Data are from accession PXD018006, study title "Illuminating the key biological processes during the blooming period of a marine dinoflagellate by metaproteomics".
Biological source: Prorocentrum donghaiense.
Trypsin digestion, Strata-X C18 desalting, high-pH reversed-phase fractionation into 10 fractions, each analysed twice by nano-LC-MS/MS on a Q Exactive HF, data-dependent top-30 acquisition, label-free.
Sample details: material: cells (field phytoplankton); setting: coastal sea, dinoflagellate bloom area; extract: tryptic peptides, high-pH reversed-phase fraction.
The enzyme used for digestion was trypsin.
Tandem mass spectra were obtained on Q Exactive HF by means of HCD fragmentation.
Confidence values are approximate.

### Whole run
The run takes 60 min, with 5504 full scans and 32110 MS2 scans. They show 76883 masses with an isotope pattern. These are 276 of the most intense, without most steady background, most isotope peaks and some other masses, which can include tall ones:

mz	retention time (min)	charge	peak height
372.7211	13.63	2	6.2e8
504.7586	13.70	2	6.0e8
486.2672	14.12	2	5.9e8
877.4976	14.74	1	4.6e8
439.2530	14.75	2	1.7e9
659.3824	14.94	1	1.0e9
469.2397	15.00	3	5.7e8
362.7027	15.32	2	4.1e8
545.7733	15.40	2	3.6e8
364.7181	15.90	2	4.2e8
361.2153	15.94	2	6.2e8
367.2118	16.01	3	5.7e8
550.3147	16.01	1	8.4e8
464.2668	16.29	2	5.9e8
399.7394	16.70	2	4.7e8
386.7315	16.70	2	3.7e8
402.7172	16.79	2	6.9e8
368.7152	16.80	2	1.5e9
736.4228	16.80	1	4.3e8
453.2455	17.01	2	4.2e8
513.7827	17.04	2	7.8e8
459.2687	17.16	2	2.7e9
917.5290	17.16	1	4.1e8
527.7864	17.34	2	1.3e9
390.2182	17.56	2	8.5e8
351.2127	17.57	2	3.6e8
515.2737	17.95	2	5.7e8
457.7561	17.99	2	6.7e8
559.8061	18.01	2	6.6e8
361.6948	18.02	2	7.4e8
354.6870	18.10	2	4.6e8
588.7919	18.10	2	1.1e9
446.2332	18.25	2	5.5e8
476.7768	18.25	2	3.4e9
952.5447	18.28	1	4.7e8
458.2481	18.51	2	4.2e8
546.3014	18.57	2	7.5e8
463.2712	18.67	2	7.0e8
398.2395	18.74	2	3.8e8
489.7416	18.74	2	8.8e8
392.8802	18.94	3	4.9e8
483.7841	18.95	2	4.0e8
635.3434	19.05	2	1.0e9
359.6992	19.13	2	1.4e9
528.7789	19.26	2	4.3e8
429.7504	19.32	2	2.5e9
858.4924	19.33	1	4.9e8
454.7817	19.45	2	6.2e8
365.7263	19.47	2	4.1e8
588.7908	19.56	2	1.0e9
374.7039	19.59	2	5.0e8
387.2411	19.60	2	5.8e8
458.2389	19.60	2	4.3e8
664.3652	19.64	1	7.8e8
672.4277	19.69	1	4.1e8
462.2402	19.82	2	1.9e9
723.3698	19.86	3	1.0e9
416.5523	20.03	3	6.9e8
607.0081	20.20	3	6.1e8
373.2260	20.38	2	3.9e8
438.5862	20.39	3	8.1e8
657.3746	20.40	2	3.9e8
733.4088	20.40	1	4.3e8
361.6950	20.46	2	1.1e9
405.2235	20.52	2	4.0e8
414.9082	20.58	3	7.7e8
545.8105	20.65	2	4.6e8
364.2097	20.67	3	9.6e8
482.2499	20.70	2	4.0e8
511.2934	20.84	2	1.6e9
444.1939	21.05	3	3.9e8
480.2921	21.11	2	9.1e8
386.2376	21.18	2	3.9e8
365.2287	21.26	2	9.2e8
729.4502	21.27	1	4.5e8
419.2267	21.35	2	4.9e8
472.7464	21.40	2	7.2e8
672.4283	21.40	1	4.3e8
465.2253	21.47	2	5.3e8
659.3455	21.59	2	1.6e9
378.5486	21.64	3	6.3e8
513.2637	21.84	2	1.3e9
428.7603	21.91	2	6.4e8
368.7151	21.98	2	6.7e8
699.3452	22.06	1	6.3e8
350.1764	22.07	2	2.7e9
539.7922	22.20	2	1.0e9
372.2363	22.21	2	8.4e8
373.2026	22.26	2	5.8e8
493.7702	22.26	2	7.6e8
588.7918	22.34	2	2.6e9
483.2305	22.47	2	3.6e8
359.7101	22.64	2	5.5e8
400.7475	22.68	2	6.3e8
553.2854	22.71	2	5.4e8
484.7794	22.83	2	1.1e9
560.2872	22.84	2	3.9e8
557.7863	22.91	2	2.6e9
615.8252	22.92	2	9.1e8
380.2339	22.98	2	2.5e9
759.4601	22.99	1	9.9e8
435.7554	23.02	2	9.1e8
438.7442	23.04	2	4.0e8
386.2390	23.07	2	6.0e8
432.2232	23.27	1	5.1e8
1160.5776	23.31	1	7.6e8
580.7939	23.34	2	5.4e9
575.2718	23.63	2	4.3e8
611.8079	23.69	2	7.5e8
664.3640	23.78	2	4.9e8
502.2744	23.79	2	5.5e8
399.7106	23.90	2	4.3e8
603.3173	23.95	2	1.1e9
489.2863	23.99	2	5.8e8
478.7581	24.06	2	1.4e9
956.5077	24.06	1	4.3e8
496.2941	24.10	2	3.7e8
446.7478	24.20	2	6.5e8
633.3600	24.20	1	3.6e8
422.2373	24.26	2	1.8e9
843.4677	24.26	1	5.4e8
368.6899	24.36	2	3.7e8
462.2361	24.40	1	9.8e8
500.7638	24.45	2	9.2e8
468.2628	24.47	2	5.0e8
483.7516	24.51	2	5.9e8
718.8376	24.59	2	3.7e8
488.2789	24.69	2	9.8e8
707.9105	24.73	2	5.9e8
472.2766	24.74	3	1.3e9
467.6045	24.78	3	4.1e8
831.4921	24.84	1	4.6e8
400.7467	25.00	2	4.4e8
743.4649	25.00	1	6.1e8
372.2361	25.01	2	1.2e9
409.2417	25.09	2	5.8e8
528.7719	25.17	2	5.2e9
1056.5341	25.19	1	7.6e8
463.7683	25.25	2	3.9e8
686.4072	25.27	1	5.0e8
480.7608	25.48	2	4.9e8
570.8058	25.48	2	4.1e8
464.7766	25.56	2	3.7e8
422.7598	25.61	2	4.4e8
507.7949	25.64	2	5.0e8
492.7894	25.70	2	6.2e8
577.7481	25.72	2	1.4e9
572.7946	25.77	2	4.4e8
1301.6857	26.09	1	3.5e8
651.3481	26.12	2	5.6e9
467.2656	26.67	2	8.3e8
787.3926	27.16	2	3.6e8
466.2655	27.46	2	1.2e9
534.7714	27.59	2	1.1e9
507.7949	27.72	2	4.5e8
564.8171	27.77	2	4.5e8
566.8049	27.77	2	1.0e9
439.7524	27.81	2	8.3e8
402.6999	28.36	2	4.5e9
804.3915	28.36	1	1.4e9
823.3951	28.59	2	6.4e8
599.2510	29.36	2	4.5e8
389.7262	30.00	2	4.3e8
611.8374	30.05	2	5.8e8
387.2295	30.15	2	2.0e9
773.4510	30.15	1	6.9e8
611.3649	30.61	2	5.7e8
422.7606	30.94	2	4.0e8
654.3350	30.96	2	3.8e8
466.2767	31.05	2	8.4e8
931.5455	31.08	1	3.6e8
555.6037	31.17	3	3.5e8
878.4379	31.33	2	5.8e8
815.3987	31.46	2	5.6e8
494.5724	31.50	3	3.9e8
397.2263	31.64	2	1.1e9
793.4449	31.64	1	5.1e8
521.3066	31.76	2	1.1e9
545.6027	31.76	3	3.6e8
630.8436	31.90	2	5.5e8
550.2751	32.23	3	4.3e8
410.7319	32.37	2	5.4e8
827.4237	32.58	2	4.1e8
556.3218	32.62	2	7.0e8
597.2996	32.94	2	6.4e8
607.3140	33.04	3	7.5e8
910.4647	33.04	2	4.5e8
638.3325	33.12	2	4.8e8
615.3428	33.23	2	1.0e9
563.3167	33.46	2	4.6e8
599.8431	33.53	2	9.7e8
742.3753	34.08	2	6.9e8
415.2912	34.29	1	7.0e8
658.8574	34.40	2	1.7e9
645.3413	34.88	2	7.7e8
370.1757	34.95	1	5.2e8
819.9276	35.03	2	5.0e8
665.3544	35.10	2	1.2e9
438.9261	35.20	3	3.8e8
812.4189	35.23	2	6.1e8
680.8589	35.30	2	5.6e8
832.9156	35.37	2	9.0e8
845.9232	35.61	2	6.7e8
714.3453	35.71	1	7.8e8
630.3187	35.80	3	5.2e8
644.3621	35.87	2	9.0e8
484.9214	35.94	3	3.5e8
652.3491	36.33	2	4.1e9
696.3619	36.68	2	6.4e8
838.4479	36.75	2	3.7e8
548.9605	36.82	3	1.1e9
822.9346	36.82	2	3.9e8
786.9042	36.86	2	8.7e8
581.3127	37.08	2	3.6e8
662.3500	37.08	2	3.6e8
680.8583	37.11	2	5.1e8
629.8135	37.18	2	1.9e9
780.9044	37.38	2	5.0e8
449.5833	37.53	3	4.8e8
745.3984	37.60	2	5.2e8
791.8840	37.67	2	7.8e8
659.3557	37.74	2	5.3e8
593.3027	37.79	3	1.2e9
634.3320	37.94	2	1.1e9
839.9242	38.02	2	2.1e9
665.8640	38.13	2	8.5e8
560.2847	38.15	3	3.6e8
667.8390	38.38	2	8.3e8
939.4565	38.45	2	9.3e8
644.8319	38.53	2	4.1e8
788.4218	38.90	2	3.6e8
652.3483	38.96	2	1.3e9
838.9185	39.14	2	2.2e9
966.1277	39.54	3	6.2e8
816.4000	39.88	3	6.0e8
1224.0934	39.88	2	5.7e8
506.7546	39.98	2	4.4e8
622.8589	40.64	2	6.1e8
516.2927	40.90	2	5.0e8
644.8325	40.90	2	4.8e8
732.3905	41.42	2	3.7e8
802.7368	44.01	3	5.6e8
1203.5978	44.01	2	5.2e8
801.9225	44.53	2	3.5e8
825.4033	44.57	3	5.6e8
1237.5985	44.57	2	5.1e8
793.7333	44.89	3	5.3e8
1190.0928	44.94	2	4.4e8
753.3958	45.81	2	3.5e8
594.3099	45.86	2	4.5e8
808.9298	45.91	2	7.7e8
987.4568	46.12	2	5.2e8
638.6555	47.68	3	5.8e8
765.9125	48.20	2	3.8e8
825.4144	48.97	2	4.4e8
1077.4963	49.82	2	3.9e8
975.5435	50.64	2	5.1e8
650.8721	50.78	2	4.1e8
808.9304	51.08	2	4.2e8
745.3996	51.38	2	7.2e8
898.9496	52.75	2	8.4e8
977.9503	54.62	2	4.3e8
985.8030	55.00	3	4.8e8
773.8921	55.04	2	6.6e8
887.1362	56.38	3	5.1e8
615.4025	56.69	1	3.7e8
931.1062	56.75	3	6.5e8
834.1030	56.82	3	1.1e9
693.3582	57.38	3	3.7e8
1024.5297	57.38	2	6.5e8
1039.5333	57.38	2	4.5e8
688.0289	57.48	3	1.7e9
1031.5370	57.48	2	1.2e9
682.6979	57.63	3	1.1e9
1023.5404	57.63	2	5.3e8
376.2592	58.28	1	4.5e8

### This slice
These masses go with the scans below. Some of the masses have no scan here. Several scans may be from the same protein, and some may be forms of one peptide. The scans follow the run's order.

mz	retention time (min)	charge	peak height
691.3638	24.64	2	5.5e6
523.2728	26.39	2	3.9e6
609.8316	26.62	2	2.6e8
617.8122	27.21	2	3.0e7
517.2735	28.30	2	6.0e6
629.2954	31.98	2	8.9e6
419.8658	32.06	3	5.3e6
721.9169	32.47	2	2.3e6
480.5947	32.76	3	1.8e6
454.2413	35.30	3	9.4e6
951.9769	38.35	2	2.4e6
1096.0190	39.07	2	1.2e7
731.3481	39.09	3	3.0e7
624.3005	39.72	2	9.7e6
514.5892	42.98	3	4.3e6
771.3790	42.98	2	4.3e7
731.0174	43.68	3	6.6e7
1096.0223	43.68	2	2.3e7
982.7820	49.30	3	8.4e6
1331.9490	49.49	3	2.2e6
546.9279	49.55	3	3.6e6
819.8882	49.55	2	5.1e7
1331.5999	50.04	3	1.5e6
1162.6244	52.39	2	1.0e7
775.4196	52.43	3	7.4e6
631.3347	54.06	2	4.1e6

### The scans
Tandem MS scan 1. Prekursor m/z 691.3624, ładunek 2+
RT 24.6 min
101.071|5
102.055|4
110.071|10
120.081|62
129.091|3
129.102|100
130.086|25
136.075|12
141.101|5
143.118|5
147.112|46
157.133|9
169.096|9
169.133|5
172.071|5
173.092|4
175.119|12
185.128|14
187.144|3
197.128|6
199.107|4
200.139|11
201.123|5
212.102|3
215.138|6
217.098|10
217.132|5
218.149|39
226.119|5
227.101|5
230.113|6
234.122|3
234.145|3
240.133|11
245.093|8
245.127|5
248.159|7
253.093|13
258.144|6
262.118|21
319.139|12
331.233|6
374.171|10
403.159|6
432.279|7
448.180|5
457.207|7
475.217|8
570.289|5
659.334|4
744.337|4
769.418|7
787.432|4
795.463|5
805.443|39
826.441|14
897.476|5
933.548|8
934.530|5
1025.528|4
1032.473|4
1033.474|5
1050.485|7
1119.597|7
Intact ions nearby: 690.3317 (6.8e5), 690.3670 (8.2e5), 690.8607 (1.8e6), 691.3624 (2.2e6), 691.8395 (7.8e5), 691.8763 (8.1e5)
Candidates:
#1 FNGEKPFETIAK via the M+1 peak - 99%
Identified fragments: {"102.06": "immonium E", "120.08": "immonium F", "129.10": "y1-H2O", "130.09": "y1-NH3", "147.11": "y1", "157.13": "internal IA-CO", "172.07": "internal NG", "185.13": "internal IA", "187.14": "internal TI-CO", "197.13": "internal TI-H2O", "200.14": "y2-H2O", "201.12": "y2-NH3", "215.14": "internal TI", "217.13": "internal PF-CO", "218.15": "y2", "234.12": "a2", "240.13": "internal EK-H2O", "245.09": "b2-NH3", "245.13": "internal PF", "258.14": "internal EK", "262.12": "b2", "319.14": "b3", "331.23": "y3", "374.17": "internal PFE", "432.28": "y4", "448.18": "b4", "475.22": "internal PFET", "659.33": "internal PFETIA", "787.43": "y7-H2O", "805.44": "y7", "1032.47": "b9-H2O", "1033.47": "b9-H2O iso1", "1050.49": "b9", "1119.60": "y10"}

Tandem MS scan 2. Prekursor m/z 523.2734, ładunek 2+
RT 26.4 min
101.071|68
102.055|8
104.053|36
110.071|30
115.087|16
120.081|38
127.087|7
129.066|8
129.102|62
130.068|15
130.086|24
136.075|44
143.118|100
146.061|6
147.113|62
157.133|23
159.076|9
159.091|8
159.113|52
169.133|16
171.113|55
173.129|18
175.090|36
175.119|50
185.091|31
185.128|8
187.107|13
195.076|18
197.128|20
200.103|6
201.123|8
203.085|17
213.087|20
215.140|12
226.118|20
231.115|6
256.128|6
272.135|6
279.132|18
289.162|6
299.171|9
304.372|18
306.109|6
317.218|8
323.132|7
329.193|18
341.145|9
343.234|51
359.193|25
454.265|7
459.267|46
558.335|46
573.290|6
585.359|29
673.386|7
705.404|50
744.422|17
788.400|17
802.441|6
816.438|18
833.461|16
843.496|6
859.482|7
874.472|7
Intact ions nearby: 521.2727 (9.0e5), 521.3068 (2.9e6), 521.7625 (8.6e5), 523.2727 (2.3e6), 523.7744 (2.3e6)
Candidates:
#1 DPQFVGINR - 95%
Identified fragments: {"101.07": "immonium Q", "120.08": "immonium F", "175.12": "y1", "185.09": "a2", "195.08": "b2-H2O", "213.09": "b2", "272.14": "y2-NH3", "289.16": "y2", "323.13": "b3-H2O", "341.15": "b3", "459.27": "y4", "558.34": "y5", "705.40": "y6", "816.44": "y7-NH3", "833.46": "y7"}

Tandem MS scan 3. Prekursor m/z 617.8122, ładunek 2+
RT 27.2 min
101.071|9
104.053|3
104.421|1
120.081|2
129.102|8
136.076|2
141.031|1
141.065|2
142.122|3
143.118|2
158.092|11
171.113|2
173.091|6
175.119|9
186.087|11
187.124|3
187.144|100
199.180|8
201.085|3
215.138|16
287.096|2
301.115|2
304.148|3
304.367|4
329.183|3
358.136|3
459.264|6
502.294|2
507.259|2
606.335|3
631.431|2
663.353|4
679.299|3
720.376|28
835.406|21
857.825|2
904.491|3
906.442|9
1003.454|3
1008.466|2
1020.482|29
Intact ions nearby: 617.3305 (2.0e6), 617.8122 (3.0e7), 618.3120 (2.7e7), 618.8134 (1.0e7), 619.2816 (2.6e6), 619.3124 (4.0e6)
Candidates:
#1 TINADGGFGNIR - 99%
Identified fragments: {"120.08": "immonium F", "158.09": "y1-NH3", "175.12": "y1", "186.09": "internal NA", "187.14": "a2", "215.14": "b2", "301.12": "internal NAD", "329.18": "b3", "358.14": "internal NADG", "459.26": "y4", "606.34": "y5", "663.35": "y6", "720.38": "y7", "835.41": "y8", "906.44": "y9", "1003.45": "y10-NH3", "1020.48": "y10"}

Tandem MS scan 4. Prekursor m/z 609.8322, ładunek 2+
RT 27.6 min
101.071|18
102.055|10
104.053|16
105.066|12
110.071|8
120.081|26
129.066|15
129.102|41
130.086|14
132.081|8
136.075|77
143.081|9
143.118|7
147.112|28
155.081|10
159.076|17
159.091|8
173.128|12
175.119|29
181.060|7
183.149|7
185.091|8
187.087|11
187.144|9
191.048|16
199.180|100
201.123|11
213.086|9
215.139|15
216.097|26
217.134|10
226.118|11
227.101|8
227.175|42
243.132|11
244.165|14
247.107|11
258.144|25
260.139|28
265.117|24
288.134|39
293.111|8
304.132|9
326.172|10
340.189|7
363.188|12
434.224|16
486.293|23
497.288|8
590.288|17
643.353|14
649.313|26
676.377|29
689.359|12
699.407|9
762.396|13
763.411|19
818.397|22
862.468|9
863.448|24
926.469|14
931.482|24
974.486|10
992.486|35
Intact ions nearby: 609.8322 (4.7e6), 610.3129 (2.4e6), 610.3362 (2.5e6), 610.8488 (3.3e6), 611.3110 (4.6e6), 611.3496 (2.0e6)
Candidates:
#1 LLETLSQATDK - 99%
Identified fragments: {"101.07": "immonium Q", "102.06": "immonium E", "129.10": "y1-H2O", "130.09": "y1-NH3", "147.11": "y1", "199.18": "a2", "227.18": "b2", "363.19": "y3", "434.22": "y4", "649.31": "y6", "762.40": "y7", "863.45": "y8", "992.49": "y9"}

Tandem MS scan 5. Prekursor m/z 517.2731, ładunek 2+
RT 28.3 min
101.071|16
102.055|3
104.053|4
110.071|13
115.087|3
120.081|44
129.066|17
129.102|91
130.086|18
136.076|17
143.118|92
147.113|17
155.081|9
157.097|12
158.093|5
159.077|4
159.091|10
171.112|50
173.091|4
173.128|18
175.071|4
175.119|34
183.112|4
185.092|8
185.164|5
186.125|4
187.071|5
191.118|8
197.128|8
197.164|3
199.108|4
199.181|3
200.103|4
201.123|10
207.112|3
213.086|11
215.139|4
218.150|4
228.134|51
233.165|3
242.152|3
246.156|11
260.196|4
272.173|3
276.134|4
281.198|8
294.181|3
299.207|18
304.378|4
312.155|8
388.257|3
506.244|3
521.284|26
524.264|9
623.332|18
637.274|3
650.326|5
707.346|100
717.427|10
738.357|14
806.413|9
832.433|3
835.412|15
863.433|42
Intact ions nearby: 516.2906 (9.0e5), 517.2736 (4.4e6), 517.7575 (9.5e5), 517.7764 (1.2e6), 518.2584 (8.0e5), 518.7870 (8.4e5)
Candidates:
#1 GLGVGEFQAR - 99%
Identified fragments: {"101.07": "immonium Q", "102.06": "immonium E", "120.08": "immonium F", "129.10": "internal GV-CO", "143.12": "a2", "157.10": "internal GV", "158.09": "y1-NH3", "159.08": "internal GE-CO", "171.11": "b2", "175.12": "y1", "187.07": "internal GE", "200.10": "internal QA", "228.13": "b3", "246.16": "y2", "276.13": "internal FQ", "521.28": "y4", "650.33": "y5", "707.35": "y6", "806.41": "y7", "863.43": "y8"}

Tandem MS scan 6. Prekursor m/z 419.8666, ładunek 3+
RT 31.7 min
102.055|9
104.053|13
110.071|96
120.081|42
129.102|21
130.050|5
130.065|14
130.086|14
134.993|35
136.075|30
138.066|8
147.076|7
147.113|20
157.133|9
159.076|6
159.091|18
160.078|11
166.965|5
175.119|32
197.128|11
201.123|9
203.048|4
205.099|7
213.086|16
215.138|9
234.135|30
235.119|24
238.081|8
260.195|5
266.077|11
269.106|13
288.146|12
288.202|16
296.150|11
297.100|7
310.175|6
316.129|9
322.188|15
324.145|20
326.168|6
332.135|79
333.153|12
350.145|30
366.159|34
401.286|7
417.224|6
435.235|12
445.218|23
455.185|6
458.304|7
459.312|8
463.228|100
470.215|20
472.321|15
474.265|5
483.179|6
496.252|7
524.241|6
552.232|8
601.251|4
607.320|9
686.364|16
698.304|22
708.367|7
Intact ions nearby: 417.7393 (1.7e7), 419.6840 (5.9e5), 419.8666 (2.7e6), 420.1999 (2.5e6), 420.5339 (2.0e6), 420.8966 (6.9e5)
Candidates:
#1 HPDLPPMHWQ - 99%
Identified fragments: {"104.05": "immonium M", "110.07": "immonium H", "130.05": "y1-NH3", "147.08": "y1", "159.09": "immonium W", "213.09": "internal PD", "235.12": "b2", "269.11": "internal MH", "296.15": "internal HW-CO", "316.13": "y2-NH3", "324.15": "internal HW", "326.17": "internal PDL", "332.14": "b3-H2O", "333.15": "y2", "350.15": "b3", "366.16": "internal PMH", "435.24": "a4", "445.22": "b4-H2O", "455.19": "internal MHW", "463.23": "b4", "470.22": "y3", "601.25": "y4", "698.30": "y5"}

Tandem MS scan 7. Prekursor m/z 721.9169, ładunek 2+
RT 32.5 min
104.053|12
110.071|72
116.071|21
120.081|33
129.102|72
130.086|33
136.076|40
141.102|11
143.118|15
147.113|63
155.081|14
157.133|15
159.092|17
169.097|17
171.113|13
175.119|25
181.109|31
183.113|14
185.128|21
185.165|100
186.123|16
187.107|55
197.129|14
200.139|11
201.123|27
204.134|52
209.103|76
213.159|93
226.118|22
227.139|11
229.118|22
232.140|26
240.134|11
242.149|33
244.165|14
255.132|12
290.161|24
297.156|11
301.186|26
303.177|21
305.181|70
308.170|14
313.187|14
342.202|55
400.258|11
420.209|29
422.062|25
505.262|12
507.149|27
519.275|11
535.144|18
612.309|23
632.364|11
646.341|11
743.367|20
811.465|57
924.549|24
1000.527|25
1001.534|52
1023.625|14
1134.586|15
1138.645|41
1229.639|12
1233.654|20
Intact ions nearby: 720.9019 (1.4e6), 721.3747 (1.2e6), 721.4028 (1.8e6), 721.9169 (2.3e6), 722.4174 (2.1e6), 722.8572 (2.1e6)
Candidates:
#1 RVIVVEDIVDTGK - 99%
Identified fragments: {"129.10": "y1-H2O", "130.09": "y1-NH3", "147.11": "y1", "186.12": "y2-H2O", "187.11": "y2-NH3", "204.13": "y2", "305.18": "y3", "308.17": "y6-NH3^2", "420.21": "y4", "519.28": "y5", "632.36": "y6", "811.47": "b7", "924.55": "b8", "1023.63": "b9", "1138.65": "b10"}

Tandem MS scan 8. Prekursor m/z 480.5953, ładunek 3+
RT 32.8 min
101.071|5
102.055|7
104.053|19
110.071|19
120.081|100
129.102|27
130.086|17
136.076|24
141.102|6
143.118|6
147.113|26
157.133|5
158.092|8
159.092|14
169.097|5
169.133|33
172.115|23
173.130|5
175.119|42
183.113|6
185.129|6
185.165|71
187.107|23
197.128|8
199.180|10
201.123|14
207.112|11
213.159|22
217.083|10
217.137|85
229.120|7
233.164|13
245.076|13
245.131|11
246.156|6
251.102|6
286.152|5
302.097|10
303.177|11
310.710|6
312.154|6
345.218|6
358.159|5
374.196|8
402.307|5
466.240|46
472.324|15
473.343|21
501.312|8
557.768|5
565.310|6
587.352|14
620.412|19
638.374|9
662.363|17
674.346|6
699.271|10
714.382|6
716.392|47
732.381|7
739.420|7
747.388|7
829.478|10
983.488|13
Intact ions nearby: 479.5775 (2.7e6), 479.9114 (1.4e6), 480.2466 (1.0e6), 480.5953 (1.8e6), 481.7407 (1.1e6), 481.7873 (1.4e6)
Candidates:
#1 IVLMDETHNLVR - 99%
Identified fragments: {"102.06": "immonium E", "104.05": "immonium M", "110.07": "immonium H", "158.09": "y1-NH3", "175.12": "y1", "185.17": "a2", "213.16": "b2", "466.24": "internal THNL", "501.31": "y4", "557.77": "y9^2", "638.37": "y5", "739.42": "y6", "983.49": "y8"}

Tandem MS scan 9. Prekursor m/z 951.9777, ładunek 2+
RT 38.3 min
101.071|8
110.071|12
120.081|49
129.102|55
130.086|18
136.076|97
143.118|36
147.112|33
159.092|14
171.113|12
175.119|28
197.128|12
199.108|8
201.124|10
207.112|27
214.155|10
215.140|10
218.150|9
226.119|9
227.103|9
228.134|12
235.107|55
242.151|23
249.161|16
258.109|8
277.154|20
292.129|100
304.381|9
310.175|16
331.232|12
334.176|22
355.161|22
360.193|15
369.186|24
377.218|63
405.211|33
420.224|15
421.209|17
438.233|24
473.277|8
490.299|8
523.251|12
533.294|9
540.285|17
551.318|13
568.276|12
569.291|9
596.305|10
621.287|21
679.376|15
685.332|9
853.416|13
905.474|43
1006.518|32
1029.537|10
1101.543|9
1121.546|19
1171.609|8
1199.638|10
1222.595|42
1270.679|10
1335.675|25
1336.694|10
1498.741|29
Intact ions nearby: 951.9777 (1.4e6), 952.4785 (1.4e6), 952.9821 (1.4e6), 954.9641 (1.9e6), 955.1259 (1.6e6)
Candidates:
#1 YAGIYLTDTPEQIQYK - 99%
Identified fragments: {"101.07": "immonium Q", "129.10": "y1-H2O", "130.09": "y1-NH3", "136.08": "immonium Y", "143.12": "internal GI-CO", "147.11": "y1", "171.11": "internal GI", "197.13": "internal LT-H2O", "199.11": "internal TP", "207.11": "a2", "214.16": "internal QI-CO", "215.14": "internal LT", "227.10": "internal PE", "235.11": "b2", "242.15": "internal QI", "249.16": "internal IY-CO", "258.11": "internal EQ", "277.15": "internal IY", "292.13": "b3", "310.18": "y2", "334.18": "internal GIY", "355.16": "internal PEQ", "377.22": "a4", "405.21": "b4", "420.22": "y3-H2O", "421.21": "y3-NH3", "438.23": "y3", "551.32": "y4", "568.28": "b5", "596.31": "internal PEQIQ", "679.38": "y5", "905.47": "y7", "1006.52": "y8", "1121.55": "y9", "1222.60": "y10", "1335.68": "y11", "1498.74": "y12"}

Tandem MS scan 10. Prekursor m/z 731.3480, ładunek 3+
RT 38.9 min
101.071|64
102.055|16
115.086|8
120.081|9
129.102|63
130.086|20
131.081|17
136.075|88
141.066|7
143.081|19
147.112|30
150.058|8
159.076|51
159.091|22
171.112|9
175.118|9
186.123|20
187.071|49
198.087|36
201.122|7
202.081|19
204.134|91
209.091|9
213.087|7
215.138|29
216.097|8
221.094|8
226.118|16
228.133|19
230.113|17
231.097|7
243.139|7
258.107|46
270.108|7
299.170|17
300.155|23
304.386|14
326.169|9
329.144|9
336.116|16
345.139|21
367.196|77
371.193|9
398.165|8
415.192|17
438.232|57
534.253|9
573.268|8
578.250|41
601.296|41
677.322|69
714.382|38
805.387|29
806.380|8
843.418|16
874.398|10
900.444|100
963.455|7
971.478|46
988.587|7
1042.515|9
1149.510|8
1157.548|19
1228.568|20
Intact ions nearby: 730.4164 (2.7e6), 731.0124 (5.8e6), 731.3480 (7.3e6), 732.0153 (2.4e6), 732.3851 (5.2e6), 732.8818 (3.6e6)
Candidates:
#1 ENGDYVQVAATAAGELYAYGK via the M+2 peak - 50%
#2 DKGDYVQAAAEAAGELYAYGK via the M+2 peak - 25%
#3 DKGDYVQ[Deamidated]AAAEAAGELYAYGK via the M+1 peak - 15%
Identified fragments for the leading candidate: {"101.07": "immonium Q", "102.06": "a1", "129.10": "y1-H2O", "130.09": "y1-NH3", "136.08": "immonium Y", "147.11": "y1", "186.12": "y2-H2O", "204.13": "y2", "216.10": "a2", "258.11": "internal AGE", "299.17": "internal QVA", "300.16": "internal GEL", "329.14": "internal AAGE", "336.12": "internal GDY", "367.20": "y3", "371.19": "internal AGEL", "438.23": "y4", "601.30": "y5", "714.38": "y6", "843.42": "y7", "900.44": "y8", "971.48": "y9", "1042.52": "y10"}

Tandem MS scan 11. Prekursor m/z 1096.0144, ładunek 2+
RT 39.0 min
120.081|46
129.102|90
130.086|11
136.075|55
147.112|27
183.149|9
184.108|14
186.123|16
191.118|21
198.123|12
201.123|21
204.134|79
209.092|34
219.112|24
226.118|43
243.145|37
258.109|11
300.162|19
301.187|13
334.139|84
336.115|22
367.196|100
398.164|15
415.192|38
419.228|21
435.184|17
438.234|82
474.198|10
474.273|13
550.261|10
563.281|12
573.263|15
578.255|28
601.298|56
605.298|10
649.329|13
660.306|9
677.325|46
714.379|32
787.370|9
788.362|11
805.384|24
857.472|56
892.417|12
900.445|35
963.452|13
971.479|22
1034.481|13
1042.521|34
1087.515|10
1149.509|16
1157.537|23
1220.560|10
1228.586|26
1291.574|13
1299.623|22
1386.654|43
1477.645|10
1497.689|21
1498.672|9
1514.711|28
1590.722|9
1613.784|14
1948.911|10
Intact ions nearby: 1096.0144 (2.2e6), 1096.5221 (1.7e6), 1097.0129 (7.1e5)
Candidates:
#1 DKGDYVQ[Deamidated]AAAEAAGELYAYGK - 80%
Identified fragments: {"129.10": "y1-H2O", "130.09": "y1-NH3", "136.08": "immonium Y", "147.11": "y1", "186.12": "y2-H2O", "204.13": "y2", "226.12": "b2-H2O", "258.11": "internal AGE", "336.12": "internal GDY", "367.20": "y3", "398.16": "b4-H2O", "435.18": "internal GDYV", "438.23": "y4", "601.30": "y5", "714.38": "y6", "900.45": "y8", "971.48": "y9", "1042.52": "y10", "1149.51": "b11", "1291.57": "b13", "1477.65": "b15", "1590.72": "b16"}

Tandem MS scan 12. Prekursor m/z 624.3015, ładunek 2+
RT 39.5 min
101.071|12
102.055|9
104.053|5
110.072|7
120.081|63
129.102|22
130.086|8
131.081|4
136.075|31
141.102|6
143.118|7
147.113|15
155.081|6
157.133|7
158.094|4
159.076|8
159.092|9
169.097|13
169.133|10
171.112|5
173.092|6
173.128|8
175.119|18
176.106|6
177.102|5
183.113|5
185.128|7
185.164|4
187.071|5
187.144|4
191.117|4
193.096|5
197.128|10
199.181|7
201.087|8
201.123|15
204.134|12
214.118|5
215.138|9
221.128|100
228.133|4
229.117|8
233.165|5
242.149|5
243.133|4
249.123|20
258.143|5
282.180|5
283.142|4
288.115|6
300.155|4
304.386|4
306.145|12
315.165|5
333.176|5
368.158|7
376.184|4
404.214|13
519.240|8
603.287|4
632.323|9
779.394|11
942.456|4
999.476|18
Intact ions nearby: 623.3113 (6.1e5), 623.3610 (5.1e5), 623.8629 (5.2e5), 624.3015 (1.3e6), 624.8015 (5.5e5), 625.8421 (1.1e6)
Candidates:
#1 TFGYFLDAEGK - 99%
Identified fragments: {"102.06": "immonium E", "120.08": "immonium F", "129.10": "y1-H2O", "130.09": "y1-NH3", "136.08": "immonium Y", "147.11": "y1", "159.08": "internal DA-CO", "173.09": "internal AE-CO", "187.07": "internal DA", "201.09": "internal AE", "201.12": "internal LD-CO", "204.13": "y2", "221.13": "a2", "229.12": "internal LD", "249.12": "b2", "300.16": "internal LDA", "306.15": "b3", "315.17": "y3-H2O", "333.18": "y3", "368.16": "internal FGY", "376.18": "internal FLD", "404.21": "y4", "519.24": "y5", "632.32": "y6", "779.39": "y7", "942.46": "y8", "999.48": "y9"}

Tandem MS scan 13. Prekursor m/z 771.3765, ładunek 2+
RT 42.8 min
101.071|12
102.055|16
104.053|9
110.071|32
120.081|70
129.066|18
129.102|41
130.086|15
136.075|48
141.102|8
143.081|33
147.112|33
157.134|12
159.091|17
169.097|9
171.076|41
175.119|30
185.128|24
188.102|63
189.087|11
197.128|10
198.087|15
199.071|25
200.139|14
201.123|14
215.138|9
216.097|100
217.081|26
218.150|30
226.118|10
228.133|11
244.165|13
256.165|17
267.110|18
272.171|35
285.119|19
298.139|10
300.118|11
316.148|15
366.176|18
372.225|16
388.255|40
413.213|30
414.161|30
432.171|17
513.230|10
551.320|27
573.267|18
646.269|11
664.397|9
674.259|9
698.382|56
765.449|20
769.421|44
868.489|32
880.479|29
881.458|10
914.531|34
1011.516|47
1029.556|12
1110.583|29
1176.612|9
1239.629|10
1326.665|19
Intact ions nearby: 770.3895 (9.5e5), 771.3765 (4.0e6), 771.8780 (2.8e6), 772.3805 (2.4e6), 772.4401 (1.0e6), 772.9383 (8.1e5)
Candidates:
#1 NTSEVMDTLYGIAK - 99%
Identified fragments: {"102.06": "immonium E", "104.05": "immonium M", "129.10": "y1-H2O", "130.09": "y1-NH3", "136.08": "immonium Y", "147.11": "y1", "157.13": "internal IA-CO", "171.08": "internal TS-H2O", "185.13": "internal IA", "188.10": "a2", "189.09": "internal TS", "197.13": "internal TL-H2O", "198.09": "b2-H2O", "199.07": "b2-NH3", "200.14": "y2-H2O", "201.12": "y2-NH3", "215.14": "internal TL", "216.10": "b2", "217.08": "internal SE", "218.15": "y2", "285.12": "b3-H2O", "298.14": "internal SEV-H2O", "316.15": "internal SEV", "388.26": "y4", "414.16": "b4-H2O", "432.17": "b4", "513.23": "b5-H2O", "551.32": "y5", "664.40": "y6", "765.45": "y7", "880.48": "y8", "1011.52": "y9", "1110.58": "y10", "1239.63": "y11", "1326.67": "y12"}

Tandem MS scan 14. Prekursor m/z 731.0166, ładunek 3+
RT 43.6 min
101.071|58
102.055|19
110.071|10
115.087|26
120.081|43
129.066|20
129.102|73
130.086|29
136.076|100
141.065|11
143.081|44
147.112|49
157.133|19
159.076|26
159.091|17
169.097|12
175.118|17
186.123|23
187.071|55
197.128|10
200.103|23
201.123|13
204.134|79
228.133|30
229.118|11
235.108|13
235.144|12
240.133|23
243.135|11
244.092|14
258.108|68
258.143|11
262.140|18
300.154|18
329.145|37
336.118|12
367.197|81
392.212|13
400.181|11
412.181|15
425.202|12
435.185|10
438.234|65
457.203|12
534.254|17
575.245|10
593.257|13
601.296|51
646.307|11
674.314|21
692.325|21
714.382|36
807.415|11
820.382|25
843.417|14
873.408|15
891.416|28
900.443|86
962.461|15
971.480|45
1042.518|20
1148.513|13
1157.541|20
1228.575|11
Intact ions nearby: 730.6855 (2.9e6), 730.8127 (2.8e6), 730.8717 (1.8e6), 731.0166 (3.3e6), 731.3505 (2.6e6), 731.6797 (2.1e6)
Candidates:
#1 ENGDYVQVAATAAGELYAYGK via the M+1 peak - 80%
#2 DKGDYVQAAAEAAGELYAYGK via the M+1 peak - 10%
Another sequence also explains some of the peaks.
Identified fragments for the leading candidate: {"101.07": "immonium Q", "102.06": "a1", "129.10": "y1-H2O", "130.09": "y1-NH3", "136.08": "immonium Y", "147.11": "y1", "186.12": "y2-H2O", "200.10": "internal AAG", "204.13": "y2", "244.09": "b2", "258.11": "internal AGE", "300.15": "internal GEL", "329.15": "internal AAGE", "336.12": "internal GDY", "367.20": "y3", "435.19": "internal GDYV", "438.23": "y4", "601.30": "y5", "714.38": "y6", "843.42": "y7", "900.44": "y8", "971.48": "y9", "1042.52": "y10", "1148.51": "b11"}

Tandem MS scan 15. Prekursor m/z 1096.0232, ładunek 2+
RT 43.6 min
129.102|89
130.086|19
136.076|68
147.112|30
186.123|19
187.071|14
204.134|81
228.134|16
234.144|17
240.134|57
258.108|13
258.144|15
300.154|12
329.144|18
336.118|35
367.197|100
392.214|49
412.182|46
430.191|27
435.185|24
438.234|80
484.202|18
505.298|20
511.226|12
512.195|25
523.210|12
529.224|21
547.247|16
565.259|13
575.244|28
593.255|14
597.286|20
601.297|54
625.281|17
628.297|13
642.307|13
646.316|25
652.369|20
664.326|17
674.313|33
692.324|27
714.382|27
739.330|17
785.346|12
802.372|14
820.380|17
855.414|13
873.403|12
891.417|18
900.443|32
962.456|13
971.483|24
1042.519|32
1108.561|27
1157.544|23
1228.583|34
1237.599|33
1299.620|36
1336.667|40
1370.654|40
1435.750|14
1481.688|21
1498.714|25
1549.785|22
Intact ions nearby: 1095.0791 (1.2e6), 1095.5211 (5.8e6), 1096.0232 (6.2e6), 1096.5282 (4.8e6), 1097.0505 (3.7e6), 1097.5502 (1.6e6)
Candidates:
#1 DKGDYVQAAAEAAGELYAYGK via the M+1 peak - 98%
Identified fragments: {"129.10": "y1-H2O", "130.09": "y1-NH3", "136.08": "immonium Y", "147.11": "y1", "186.12": "y2-H2O", "204.13": "y2", "258.11": "internal AGE", "300.15": "internal GEL", "329.14": "internal EAAG", "336.12": "internal GDY", "367.20": "y3", "435.19": "internal GDYV", "438.23": "y4", "601.30": "y5", "674.31": "b14^2", "714.38": "y6", "900.44": "y8", "971.48": "y9", "1042.52": "y10"}

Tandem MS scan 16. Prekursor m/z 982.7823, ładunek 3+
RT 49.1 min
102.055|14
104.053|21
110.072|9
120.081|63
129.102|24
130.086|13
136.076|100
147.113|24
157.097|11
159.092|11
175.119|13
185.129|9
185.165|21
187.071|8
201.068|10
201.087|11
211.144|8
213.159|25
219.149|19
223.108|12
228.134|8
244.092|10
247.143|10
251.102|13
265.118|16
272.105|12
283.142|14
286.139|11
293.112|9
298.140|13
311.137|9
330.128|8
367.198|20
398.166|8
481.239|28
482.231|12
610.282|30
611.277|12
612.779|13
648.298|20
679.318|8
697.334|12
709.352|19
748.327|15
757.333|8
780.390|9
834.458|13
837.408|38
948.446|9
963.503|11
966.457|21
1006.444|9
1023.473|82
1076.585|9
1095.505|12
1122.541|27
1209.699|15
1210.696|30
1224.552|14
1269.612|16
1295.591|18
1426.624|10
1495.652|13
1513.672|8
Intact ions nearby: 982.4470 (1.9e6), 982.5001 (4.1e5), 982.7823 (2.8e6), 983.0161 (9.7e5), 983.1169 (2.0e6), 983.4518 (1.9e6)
Candidates:
#1 EYTFRPTAEEAMSYFVGEGAVENGYK via the M+1 peak - 99%
Identified fragments: {"102.06": "a1", "104.05": "immonium M", "120.08": "immonium F", "129.10": "y1-H2O", "130.09": "y1-NH3", "136.08": "immonium Y", "147.11": "y1", "157.10": "internal VG", "187.07": "internal GE", "201.09": "internal AE", "219.15": "internal FV-CO", "223.11": "internal SY-CO", "228.13": "internal GAV", "244.09": "internal EN", "247.14": "internal FV", "251.10": "internal SY", "265.12": "a2", "283.14": "internal YF-CO", "286.14": "internal VGE", "293.11": "b2", "311.14": "internal YF", "330.13": "internal AEE", "367.20": "y3", "481.24": "y4", "610.28": "y5", "612.78": "b10^2", "648.30": "b11^2", "679.32": "b5-H2O", "697.33": "b5", "709.35": "y6", "748.33": "b13-H2O^2", "757.33": "b13^2", "780.39": "y7", "837.41": "y8", "948.45": "b8-H2O", "966.46": "b8", "1006.44": "y10-NH3", "1023.47": "y10", "1095.51": "b9", "1122.54": "y11", "1224.55": "b10", "1269.61": "y12", "1295.59": "b11", "1426.62": "b12", "1495.65": "b13-H2O", "1513.67": "b13"}

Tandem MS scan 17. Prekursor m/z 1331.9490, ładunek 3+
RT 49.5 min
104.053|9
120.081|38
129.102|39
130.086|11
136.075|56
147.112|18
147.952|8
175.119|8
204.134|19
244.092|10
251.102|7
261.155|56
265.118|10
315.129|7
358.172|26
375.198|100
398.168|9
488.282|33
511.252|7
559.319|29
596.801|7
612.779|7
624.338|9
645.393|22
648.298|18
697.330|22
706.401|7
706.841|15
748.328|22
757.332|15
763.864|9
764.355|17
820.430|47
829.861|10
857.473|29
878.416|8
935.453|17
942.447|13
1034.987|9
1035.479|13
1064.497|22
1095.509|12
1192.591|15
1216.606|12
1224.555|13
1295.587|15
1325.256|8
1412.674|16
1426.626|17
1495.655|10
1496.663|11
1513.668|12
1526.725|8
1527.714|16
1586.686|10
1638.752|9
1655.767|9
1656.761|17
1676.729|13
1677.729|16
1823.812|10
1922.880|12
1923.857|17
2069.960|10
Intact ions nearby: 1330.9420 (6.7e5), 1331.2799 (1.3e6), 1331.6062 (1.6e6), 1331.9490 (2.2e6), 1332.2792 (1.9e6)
Candidates:
#1 EYTFRPTAEEAMSYFVGEGAVEN[Deamidated]GYKEDGGFAINGGK via the M+2 peak - 80%
#2 EYTFRPTAEEAMSYFVGEGAVENGYKEDGGFAINGGK via the M+3 peak - 5%
Either deamidation, or the instrument picked a heavier isotope.
Identified fragments for the leading candidate: {"104.05": "immonium M", "120.08": "immonium F", "129.10": "y1-H2O", "130.09": "y1-NH3", "136.08": "immonium Y", "147.11": "y1", "204.13": "y2", "244.09": "internal GEG", "251.10": "internal SY", "261.16": "y3", "265.12": "a2", "315.13": "internal GEGA", "358.17": "y4-NH3", "375.20": "y4", "398.17": "internal SYF", "488.28": "y5", "559.32": "y6", "596.80": "y12^2", "612.78": "b10^2", "648.30": "b11^2", "697.33": "b5", "706.84": "y14^2", "748.33": "b13-H2O^2", "757.33": "b13^2", "764.36": "y15^2", "820.43": "y9", "829.86": "b14-H2O^2", "878.42": "y17^2", "935.45": "y10", "942.45": "y19^2", "1035.48": "y21^2", "1064.50": "y11", "1095.51": "b9", "1192.59": "y12", "1224.56": "b10", "1295.59": "b11", "1325.26": "precursor-H2O^3", "1412.67": "y14", "1426.63": "b12", "1495.66": "b13-H2O", "1496.66": "b13-H2O iso1", "1513.67": "b13", "1527.71": "y15", "1586.69": "b28^2", "1638.75": "y16-H2O", "1656.76": "y16", "1676.73": "b14", "1677.73": "b14 iso1", "1823.81": "b15", "1922.88": "b16", "2069.96": "y21"}

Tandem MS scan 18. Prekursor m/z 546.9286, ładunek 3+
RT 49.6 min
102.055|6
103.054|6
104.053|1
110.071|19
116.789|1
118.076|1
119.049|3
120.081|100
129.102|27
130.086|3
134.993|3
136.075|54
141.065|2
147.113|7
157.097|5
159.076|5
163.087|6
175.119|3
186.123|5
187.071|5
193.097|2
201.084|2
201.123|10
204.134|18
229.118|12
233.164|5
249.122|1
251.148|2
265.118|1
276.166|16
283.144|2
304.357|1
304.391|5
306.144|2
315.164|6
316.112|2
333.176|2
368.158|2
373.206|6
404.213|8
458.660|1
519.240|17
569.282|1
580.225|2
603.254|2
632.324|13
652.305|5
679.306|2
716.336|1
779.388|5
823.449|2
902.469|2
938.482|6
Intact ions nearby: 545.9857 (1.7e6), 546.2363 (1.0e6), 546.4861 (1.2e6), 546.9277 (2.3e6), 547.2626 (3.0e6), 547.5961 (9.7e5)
Compared with scan 12, the neutral mass is about 391.18 Da heavier. Recurring here: scan 12's y1, y2, y3, y4, y5, y6 and y7.
Candidates:
#1 VEYTFGYFLDAEGK - 99%
Identified fragments: {"102.06": "immonium E", "120.08": "immonium F", "129.10": "y1-H2O", "130.09": "y1-NH3", "136.08": "immonium Y", "147.11": "y1", "159.08": "internal DA-CO", "186.12": "y2-H2O", "187.07": "internal DA", "201.12": "a2", "204.13": "y2", "229.12": "b2", "249.12": "internal TF", "265.12": "internal YT", "306.14": "internal TFG", "315.16": "y3-H2O", "316.11": "internal DAE", "333.18": "y3", "368.16": "internal FGY", "404.21": "y4", "519.24": "y5", "632.32": "y6", "679.31": "b6-H2O", "779.39": "y7"}

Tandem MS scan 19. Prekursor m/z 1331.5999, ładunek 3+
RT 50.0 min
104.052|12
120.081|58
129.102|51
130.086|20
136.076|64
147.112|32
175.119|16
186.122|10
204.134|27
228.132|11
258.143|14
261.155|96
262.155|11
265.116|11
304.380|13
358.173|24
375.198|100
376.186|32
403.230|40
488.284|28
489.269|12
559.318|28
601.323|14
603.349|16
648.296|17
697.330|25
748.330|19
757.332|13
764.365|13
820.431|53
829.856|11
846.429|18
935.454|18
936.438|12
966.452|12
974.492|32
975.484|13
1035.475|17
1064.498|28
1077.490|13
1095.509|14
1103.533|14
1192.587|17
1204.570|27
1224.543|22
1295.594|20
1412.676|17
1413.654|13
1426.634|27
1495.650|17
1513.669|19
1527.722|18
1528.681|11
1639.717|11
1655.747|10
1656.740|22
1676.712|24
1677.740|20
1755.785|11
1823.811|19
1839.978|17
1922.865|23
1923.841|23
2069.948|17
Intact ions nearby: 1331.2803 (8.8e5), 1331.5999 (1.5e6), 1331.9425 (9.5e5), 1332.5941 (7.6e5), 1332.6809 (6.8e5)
Candidates:
#1 EYTFRPTAEEAMSYFVGEGAVEN[Deamidated]GYKEDGGFAINGGK via the M+1 peak - 90%
Identified fragments: {"104.05": "immonium M", "120.08": "immonium F", "129.10": "y1-H2O", "130.09": "y1-NH3", "136.08": "immonium Y", "147.11": "y1", "186.12": "y2-H2O", "204.13": "y2", "228.13": "internal IN", "258.14": "internal KE", "261.16": "y3", "265.12": "a2", "358.17": "y4-NH3", "375.20": "y4", "488.28": "y5", "559.32": "y6", "648.30": "b11^2", "697.33": "b5", "748.33": "b13-H2O^2", "757.33": "b13^2", "764.37": "y15^2", "820.43": "y9", "829.86": "b14-H2O^2", "935.45": "y10", "966.45": "b8", "1035.48": "y21^2", "1064.50": "y11", "1077.49": "b9-H2O", "1095.51": "b9", "1192.59": "y12", "1224.54": "b10", "1295.59": "b11", "1412.68": "y14", "1426.63": "b12", "1495.65": "b13-H2O", "1513.67": "b13", "1527.72": "y15", "1639.72": "y16-NH3", "1656.74": "y16", "1676.71": "b14", "1755.79": "y17", "1823.81": "b15", "1922.87": "b16", "2069.95": "y21"}

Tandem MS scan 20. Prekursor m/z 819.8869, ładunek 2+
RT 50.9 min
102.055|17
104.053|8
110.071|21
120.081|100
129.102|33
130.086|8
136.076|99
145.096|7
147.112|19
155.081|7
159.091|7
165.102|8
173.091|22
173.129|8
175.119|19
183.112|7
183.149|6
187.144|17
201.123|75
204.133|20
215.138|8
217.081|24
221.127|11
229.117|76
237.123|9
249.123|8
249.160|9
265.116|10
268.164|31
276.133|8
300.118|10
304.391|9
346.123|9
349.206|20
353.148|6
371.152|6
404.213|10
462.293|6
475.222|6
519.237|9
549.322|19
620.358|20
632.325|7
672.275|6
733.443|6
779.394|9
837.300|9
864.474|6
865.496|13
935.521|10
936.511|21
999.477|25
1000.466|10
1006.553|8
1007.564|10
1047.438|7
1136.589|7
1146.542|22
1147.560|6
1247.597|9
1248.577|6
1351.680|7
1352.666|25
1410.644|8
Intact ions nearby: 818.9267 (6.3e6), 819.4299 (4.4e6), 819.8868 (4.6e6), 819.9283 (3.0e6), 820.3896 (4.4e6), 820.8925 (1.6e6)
The same neutral mass as scan 18, at another charge. Recurring here: scan 18's b2, y1, y2, y4, y5, y6 and y7.
Candidates:
#1 VEYTFGYFLDAEGK - 99%
Identified fragments: {"102.06": "immonium E", "120.08": "immonium F", "129.10": "y1-H2O", "130.09": "y1-NH3", "136.08": "immonium Y", "147.11": "y1", "201.12": "a2", "204.13": "y2", "221.13": "internal TF-CO", "229.12": "b2", "237.12": "internal YT-CO", "249.12": "internal TF", "265.12": "internal YT", "404.21": "y4", "475.22": "b4-H2O", "519.24": "y5", "632.33": "y6", "779.39": "y7", "999.48": "y9", "1146.54": "y10", "1247.60": "y11", "1410.64": "y12"}

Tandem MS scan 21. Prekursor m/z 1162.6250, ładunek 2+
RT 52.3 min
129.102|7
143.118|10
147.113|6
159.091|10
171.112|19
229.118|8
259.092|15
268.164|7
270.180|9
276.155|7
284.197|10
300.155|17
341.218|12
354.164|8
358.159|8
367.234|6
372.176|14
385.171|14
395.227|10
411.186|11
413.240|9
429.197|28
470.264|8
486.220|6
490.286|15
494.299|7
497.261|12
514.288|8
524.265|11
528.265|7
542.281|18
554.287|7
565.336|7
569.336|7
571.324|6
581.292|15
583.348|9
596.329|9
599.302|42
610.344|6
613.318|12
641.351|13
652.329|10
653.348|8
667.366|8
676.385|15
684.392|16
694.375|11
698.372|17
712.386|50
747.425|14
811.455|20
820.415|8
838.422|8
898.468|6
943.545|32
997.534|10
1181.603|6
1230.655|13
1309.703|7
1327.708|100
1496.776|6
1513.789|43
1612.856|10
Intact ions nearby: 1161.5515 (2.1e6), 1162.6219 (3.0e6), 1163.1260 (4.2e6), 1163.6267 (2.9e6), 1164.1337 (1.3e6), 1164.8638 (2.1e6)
Candidates:
#1 AVEQ[Deamidated]LGLVWPGTEPVASVTLEK - 99%
Identified fragments: {"129.10": "y1-H2O", "143.12": "a2", "147.11": "y1", "159.09": "immonium W", "171.11": "b2", "229.12": "internal VE", "259.09": "internal EQ[Deamidated]", "268.16": "internal PVA", "270.18": "internal GLV", "276.16": "y2", "284.20": "internal LGL", "300.16": "b3", "354.16": "internal EQ[Deamidated]L-H2O", "358.16": "internal VEQ[Deamidated]", "372.18": "internal EQ[Deamidated]L", "385.17": "internal PGTE", "411.19": "b4-H2O", "413.24": "internal Q[Deamidated]LGL", "429.20": "b4", "490.29": "y4", "514.29": "a5", "542.28": "b5", "581.29": "b6-H2O", "599.30": "b6", "676.39": "y6", "684.39": "a7", "694.38": "b7-H2O", "712.39": "b7", "747.43": "y7", "811.46": "b8", "943.55": "y9", "997.53": "b9", "1230.66": "y12", "1309.70": "y13-H2O", "1327.71": "y13", "1513.79": "y14", "1612.86": "y15"}

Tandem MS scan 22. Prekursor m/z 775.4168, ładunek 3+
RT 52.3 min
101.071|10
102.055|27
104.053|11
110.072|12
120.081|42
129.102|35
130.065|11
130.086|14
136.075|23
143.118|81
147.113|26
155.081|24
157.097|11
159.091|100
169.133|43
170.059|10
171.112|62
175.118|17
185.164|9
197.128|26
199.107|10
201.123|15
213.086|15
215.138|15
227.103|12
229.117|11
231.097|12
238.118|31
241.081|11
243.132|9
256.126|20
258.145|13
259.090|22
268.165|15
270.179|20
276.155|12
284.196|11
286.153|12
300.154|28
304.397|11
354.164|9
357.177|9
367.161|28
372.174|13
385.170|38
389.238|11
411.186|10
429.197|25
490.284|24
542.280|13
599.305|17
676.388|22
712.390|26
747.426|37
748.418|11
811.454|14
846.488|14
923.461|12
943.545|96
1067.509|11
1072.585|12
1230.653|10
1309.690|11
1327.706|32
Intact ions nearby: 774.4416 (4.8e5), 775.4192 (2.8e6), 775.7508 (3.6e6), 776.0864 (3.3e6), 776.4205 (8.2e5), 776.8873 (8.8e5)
Same neutral mass as scan 21, in a different charge state and at about the same time. Shared peaks include scan 21's y1, y2, y4, y6, y7, y9, y12 and y13.
Candidates:
#1 AVEQ[Deamidated]LGLVWPGTEPVASVTLEK - 99%
Identified fragments: {"102.06": "immonium E", "129.10": "y1-H2O", "130.09": "y1-NH3", "143.12": "a2", "147.11": "y1", "155.08": "internal PG", "159.09": "immonium W", "169.13": "internal PV-CO", "171.11": "b2", "197.13": "internal PV", "199.11": "internal EP-CO", "201.12": "internal VT", "213.09": "internal TE-H2O", "215.14": "internal TL", "227.10": "internal EP", "229.12": "internal VE", "231.10": "internal TE", "238.12": "internal PGT-H2O", "241.08": "internal EQ[Deamidated]-H2O", "243.13": "internal Q[Deamidated]L", "256.13": "internal PGT", "258.15": "y2-H2O", "259.09": "internal EQ[Deamidated]", "268.17": "internal PVA", "270.18": "internal GLV", "276.16": "y2", "284.20": "internal LGL", "286.15": "internal VW", "300.15": "b3", "354.16": "internal EQ[Deamidated]L-H2O", "372.17": "internal EQ[Deamidated]L", "385.17": "internal PGTE", "389.24": "y3", "411.19": "b4-H2O", "429.20": "b4", "490.28": "y4", "542.28": "b5", "599.31": "b6", "676.39": "y6", "712.39": "b7", "747.43": "y7", "811.45": "b8", "846.49": "y8", "943.55": "y9", "1072.59": "y10", "1230.65": "y12", "1309.69": "y13-H2O", "1327.71": "y13"}

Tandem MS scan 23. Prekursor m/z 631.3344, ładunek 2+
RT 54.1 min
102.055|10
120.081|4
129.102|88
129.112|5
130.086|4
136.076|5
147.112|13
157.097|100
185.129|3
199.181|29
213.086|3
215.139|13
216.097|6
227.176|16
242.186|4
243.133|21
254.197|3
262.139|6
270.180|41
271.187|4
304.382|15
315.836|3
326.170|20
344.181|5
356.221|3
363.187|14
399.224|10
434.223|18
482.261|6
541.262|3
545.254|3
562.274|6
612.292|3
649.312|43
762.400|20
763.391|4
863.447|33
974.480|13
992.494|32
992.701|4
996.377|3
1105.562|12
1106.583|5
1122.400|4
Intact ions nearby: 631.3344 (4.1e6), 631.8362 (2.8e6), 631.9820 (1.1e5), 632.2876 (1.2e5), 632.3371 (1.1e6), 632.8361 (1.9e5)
Relative to scan 4, this peptide measures about 43.00 Da heavier. Recurring here: that scan's y1, y3, y4, y6, y7, y8 and y9. Shifted by that mass: scan 4's b2 to 270.18.
Candidates:
#1 [Carbamyl]-LLETLSQATDK - 85%
Identified fragments: {"102.06": "immonium E", "129.10": "a1", "130.09": "y1-NH3", "147.11": "y1", "157.10": "b1", "215.14": "internal TL", "216.10": "internal SQ", "242.19": "a2", "243.13": "internal LE", "262.14": "y2", "270.18": "b2", "326.17": "internal LET-H2O", "344.18": "internal LET", "363.19": "y3", "399.22": "b3", "434.22": "y4", "482.26": "b4-H2O", "545.25": "y5-NH3", "649.31": "y6", "762.40": "y7", "863.45": "y8", "974.48": "y9-H2O", "992.49": "y9", "1105.56": "y10"}

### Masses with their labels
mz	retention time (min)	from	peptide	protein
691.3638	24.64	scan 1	FNGEKPFETIAK via the M+1 peak	Serine/threonine-protein phosphatase (A0ABN9WG58)
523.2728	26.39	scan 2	DPQFVGINR	Serine/threonine-protein phosphatase (A0ABN9WG58)
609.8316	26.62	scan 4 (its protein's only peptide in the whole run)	LLETLSQATDK	Glutamine amidotransferase type-2 domain-containing protein (A0ABN9UEZ1) (rests on one peptide)
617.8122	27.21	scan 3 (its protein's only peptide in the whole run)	TINADGGFGNIR	Uncharacterized protein (A0ABN9WJL4) (rests on one peptide)
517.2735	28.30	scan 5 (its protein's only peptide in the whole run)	GLGVGEFQAR	Peroxiredoxin-like 2 activated in M-CSF stimulated monocytes (A0ABN9QMX4) (rests on one peptide)
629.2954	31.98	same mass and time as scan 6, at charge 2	HPDLPPMHWQ	Serine/threonine-protein phosphatase (A0ABN9WG58)
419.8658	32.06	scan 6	HPDLPPMHWQ	Serine/threonine-protein phosphatase (A0ABN9WG58)
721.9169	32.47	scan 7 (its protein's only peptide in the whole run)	RVIVVEDIVDTGK	hypoxanthine phosphoribosyltransferase (A0ABN9QH43) (rests on one peptide)
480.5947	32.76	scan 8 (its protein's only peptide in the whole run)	IVLMDETHNLVR	RNA helicase (A0ABN9RA50) (rests on one peptide)
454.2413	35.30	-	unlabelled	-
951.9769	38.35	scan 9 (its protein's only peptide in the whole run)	YAGIYLTDTPEQIQYK	AMP-dependent synthetase/ligase domain-containing protein (A0ABN9TWW9) (rests on one peptide)
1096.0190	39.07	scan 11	DKGDYVQ[Deamidated]AAAEAAGELYAYGK (uncertain)	Phosphoribosyl-AMP cyclohydrolase (A0ABN9RNZ8), if the peptide is right
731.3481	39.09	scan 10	ENGDYVQVAATAAGELYAYGK via the M+2 peak (uncertain)	-
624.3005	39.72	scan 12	TFGYFLDAEGK	Phosphoribosyl-AMP cyclohydrolase (A0ABN9RNZ8)
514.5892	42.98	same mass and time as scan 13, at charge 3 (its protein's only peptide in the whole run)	NTSEVMDTLYGIAK	PCI domain-containing protein (A0ABN9W960) (rests on one peptide)
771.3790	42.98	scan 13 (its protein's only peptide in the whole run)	NTSEVMDTLYGIAK	PCI domain-containing protein (A0ABN9W960) (rests on one peptide)
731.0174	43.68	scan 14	ENGDYVQVAATAAGELYAYGK via the M+1 peak (uncertain)	-
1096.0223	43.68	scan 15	DKGDYVQAAAEAAGELYAYGK via the M+1 peak	Phosphoribosyl-AMP cyclohydrolase (A0ABN9RNZ8)
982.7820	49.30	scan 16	EYTFRPTAEEAMSYFVGEGAVENGYK via the M+1 peak	Phosphoribosyl-AMP cyclohydrolase (A0ABN9RNZ8)
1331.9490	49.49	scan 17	EYTFRPTAEEAMSYFVGEGAVEN[Deamidated]GYKEDGGFAINGGK via the M+2 peak (uncertain)	Phosphoribosyl-AMP cyclohydrolase (A0ABN9RNZ8)
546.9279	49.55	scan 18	VEYTFGYFLDAEGK	Phosphoribosyl-AMP cyclohydrolase (A0ABN9RNZ8)
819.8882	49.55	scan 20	VEYTFGYFLDAEGK	Phosphoribosyl-AMP cyclohydrolase (A0ABN9RNZ8)
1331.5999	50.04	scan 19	EYTFRPTAEEAMSYFVGEGAVEN[Deamidated]GYKEDGGFAINGGK via the M+1 peak	Phosphoribosyl-AMP cyclohydrolase (A0ABN9RNZ8)
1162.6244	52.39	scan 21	AVEQ[Deamidated]LGLVWPGTEPVASVTLEK	Uncharacterized protein (A0ABN9UFK2)
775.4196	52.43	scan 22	AVEQ[Deamidated]LGLVWPGTEPVASVTLEK	Uncharacterized protein (A0ABN9UFK2)
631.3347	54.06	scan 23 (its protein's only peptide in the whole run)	[Carbamyl]-LLETLSQATDK	Glutamine amidotransferase type-2 domain-containing protein (A0ABN9UEZ1) (rests on one peptide)

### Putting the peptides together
- Scans 1, 2 and 6: 3 peptides of Serine/threonine-protein phosphatase (PCOR1329_LOCUS66349, A0ABN9WG58, Prorocentrum cordatum). These scans cover residues 209-217, 441-450 and 525-536 of its 705 residues.
- Scans 12, 15, 16, 17, 18, 19 and 20: 5 peptides of Phosphoribosyl-AMP cyclohydrolase (PCOR1329_LOCUS21886, A0ABN9RNZ8, Prorocentrum cordatum). These scans cover residues 247-260, 333-369 and 464-484 of its 597 residues. Scan 11 may belong here too.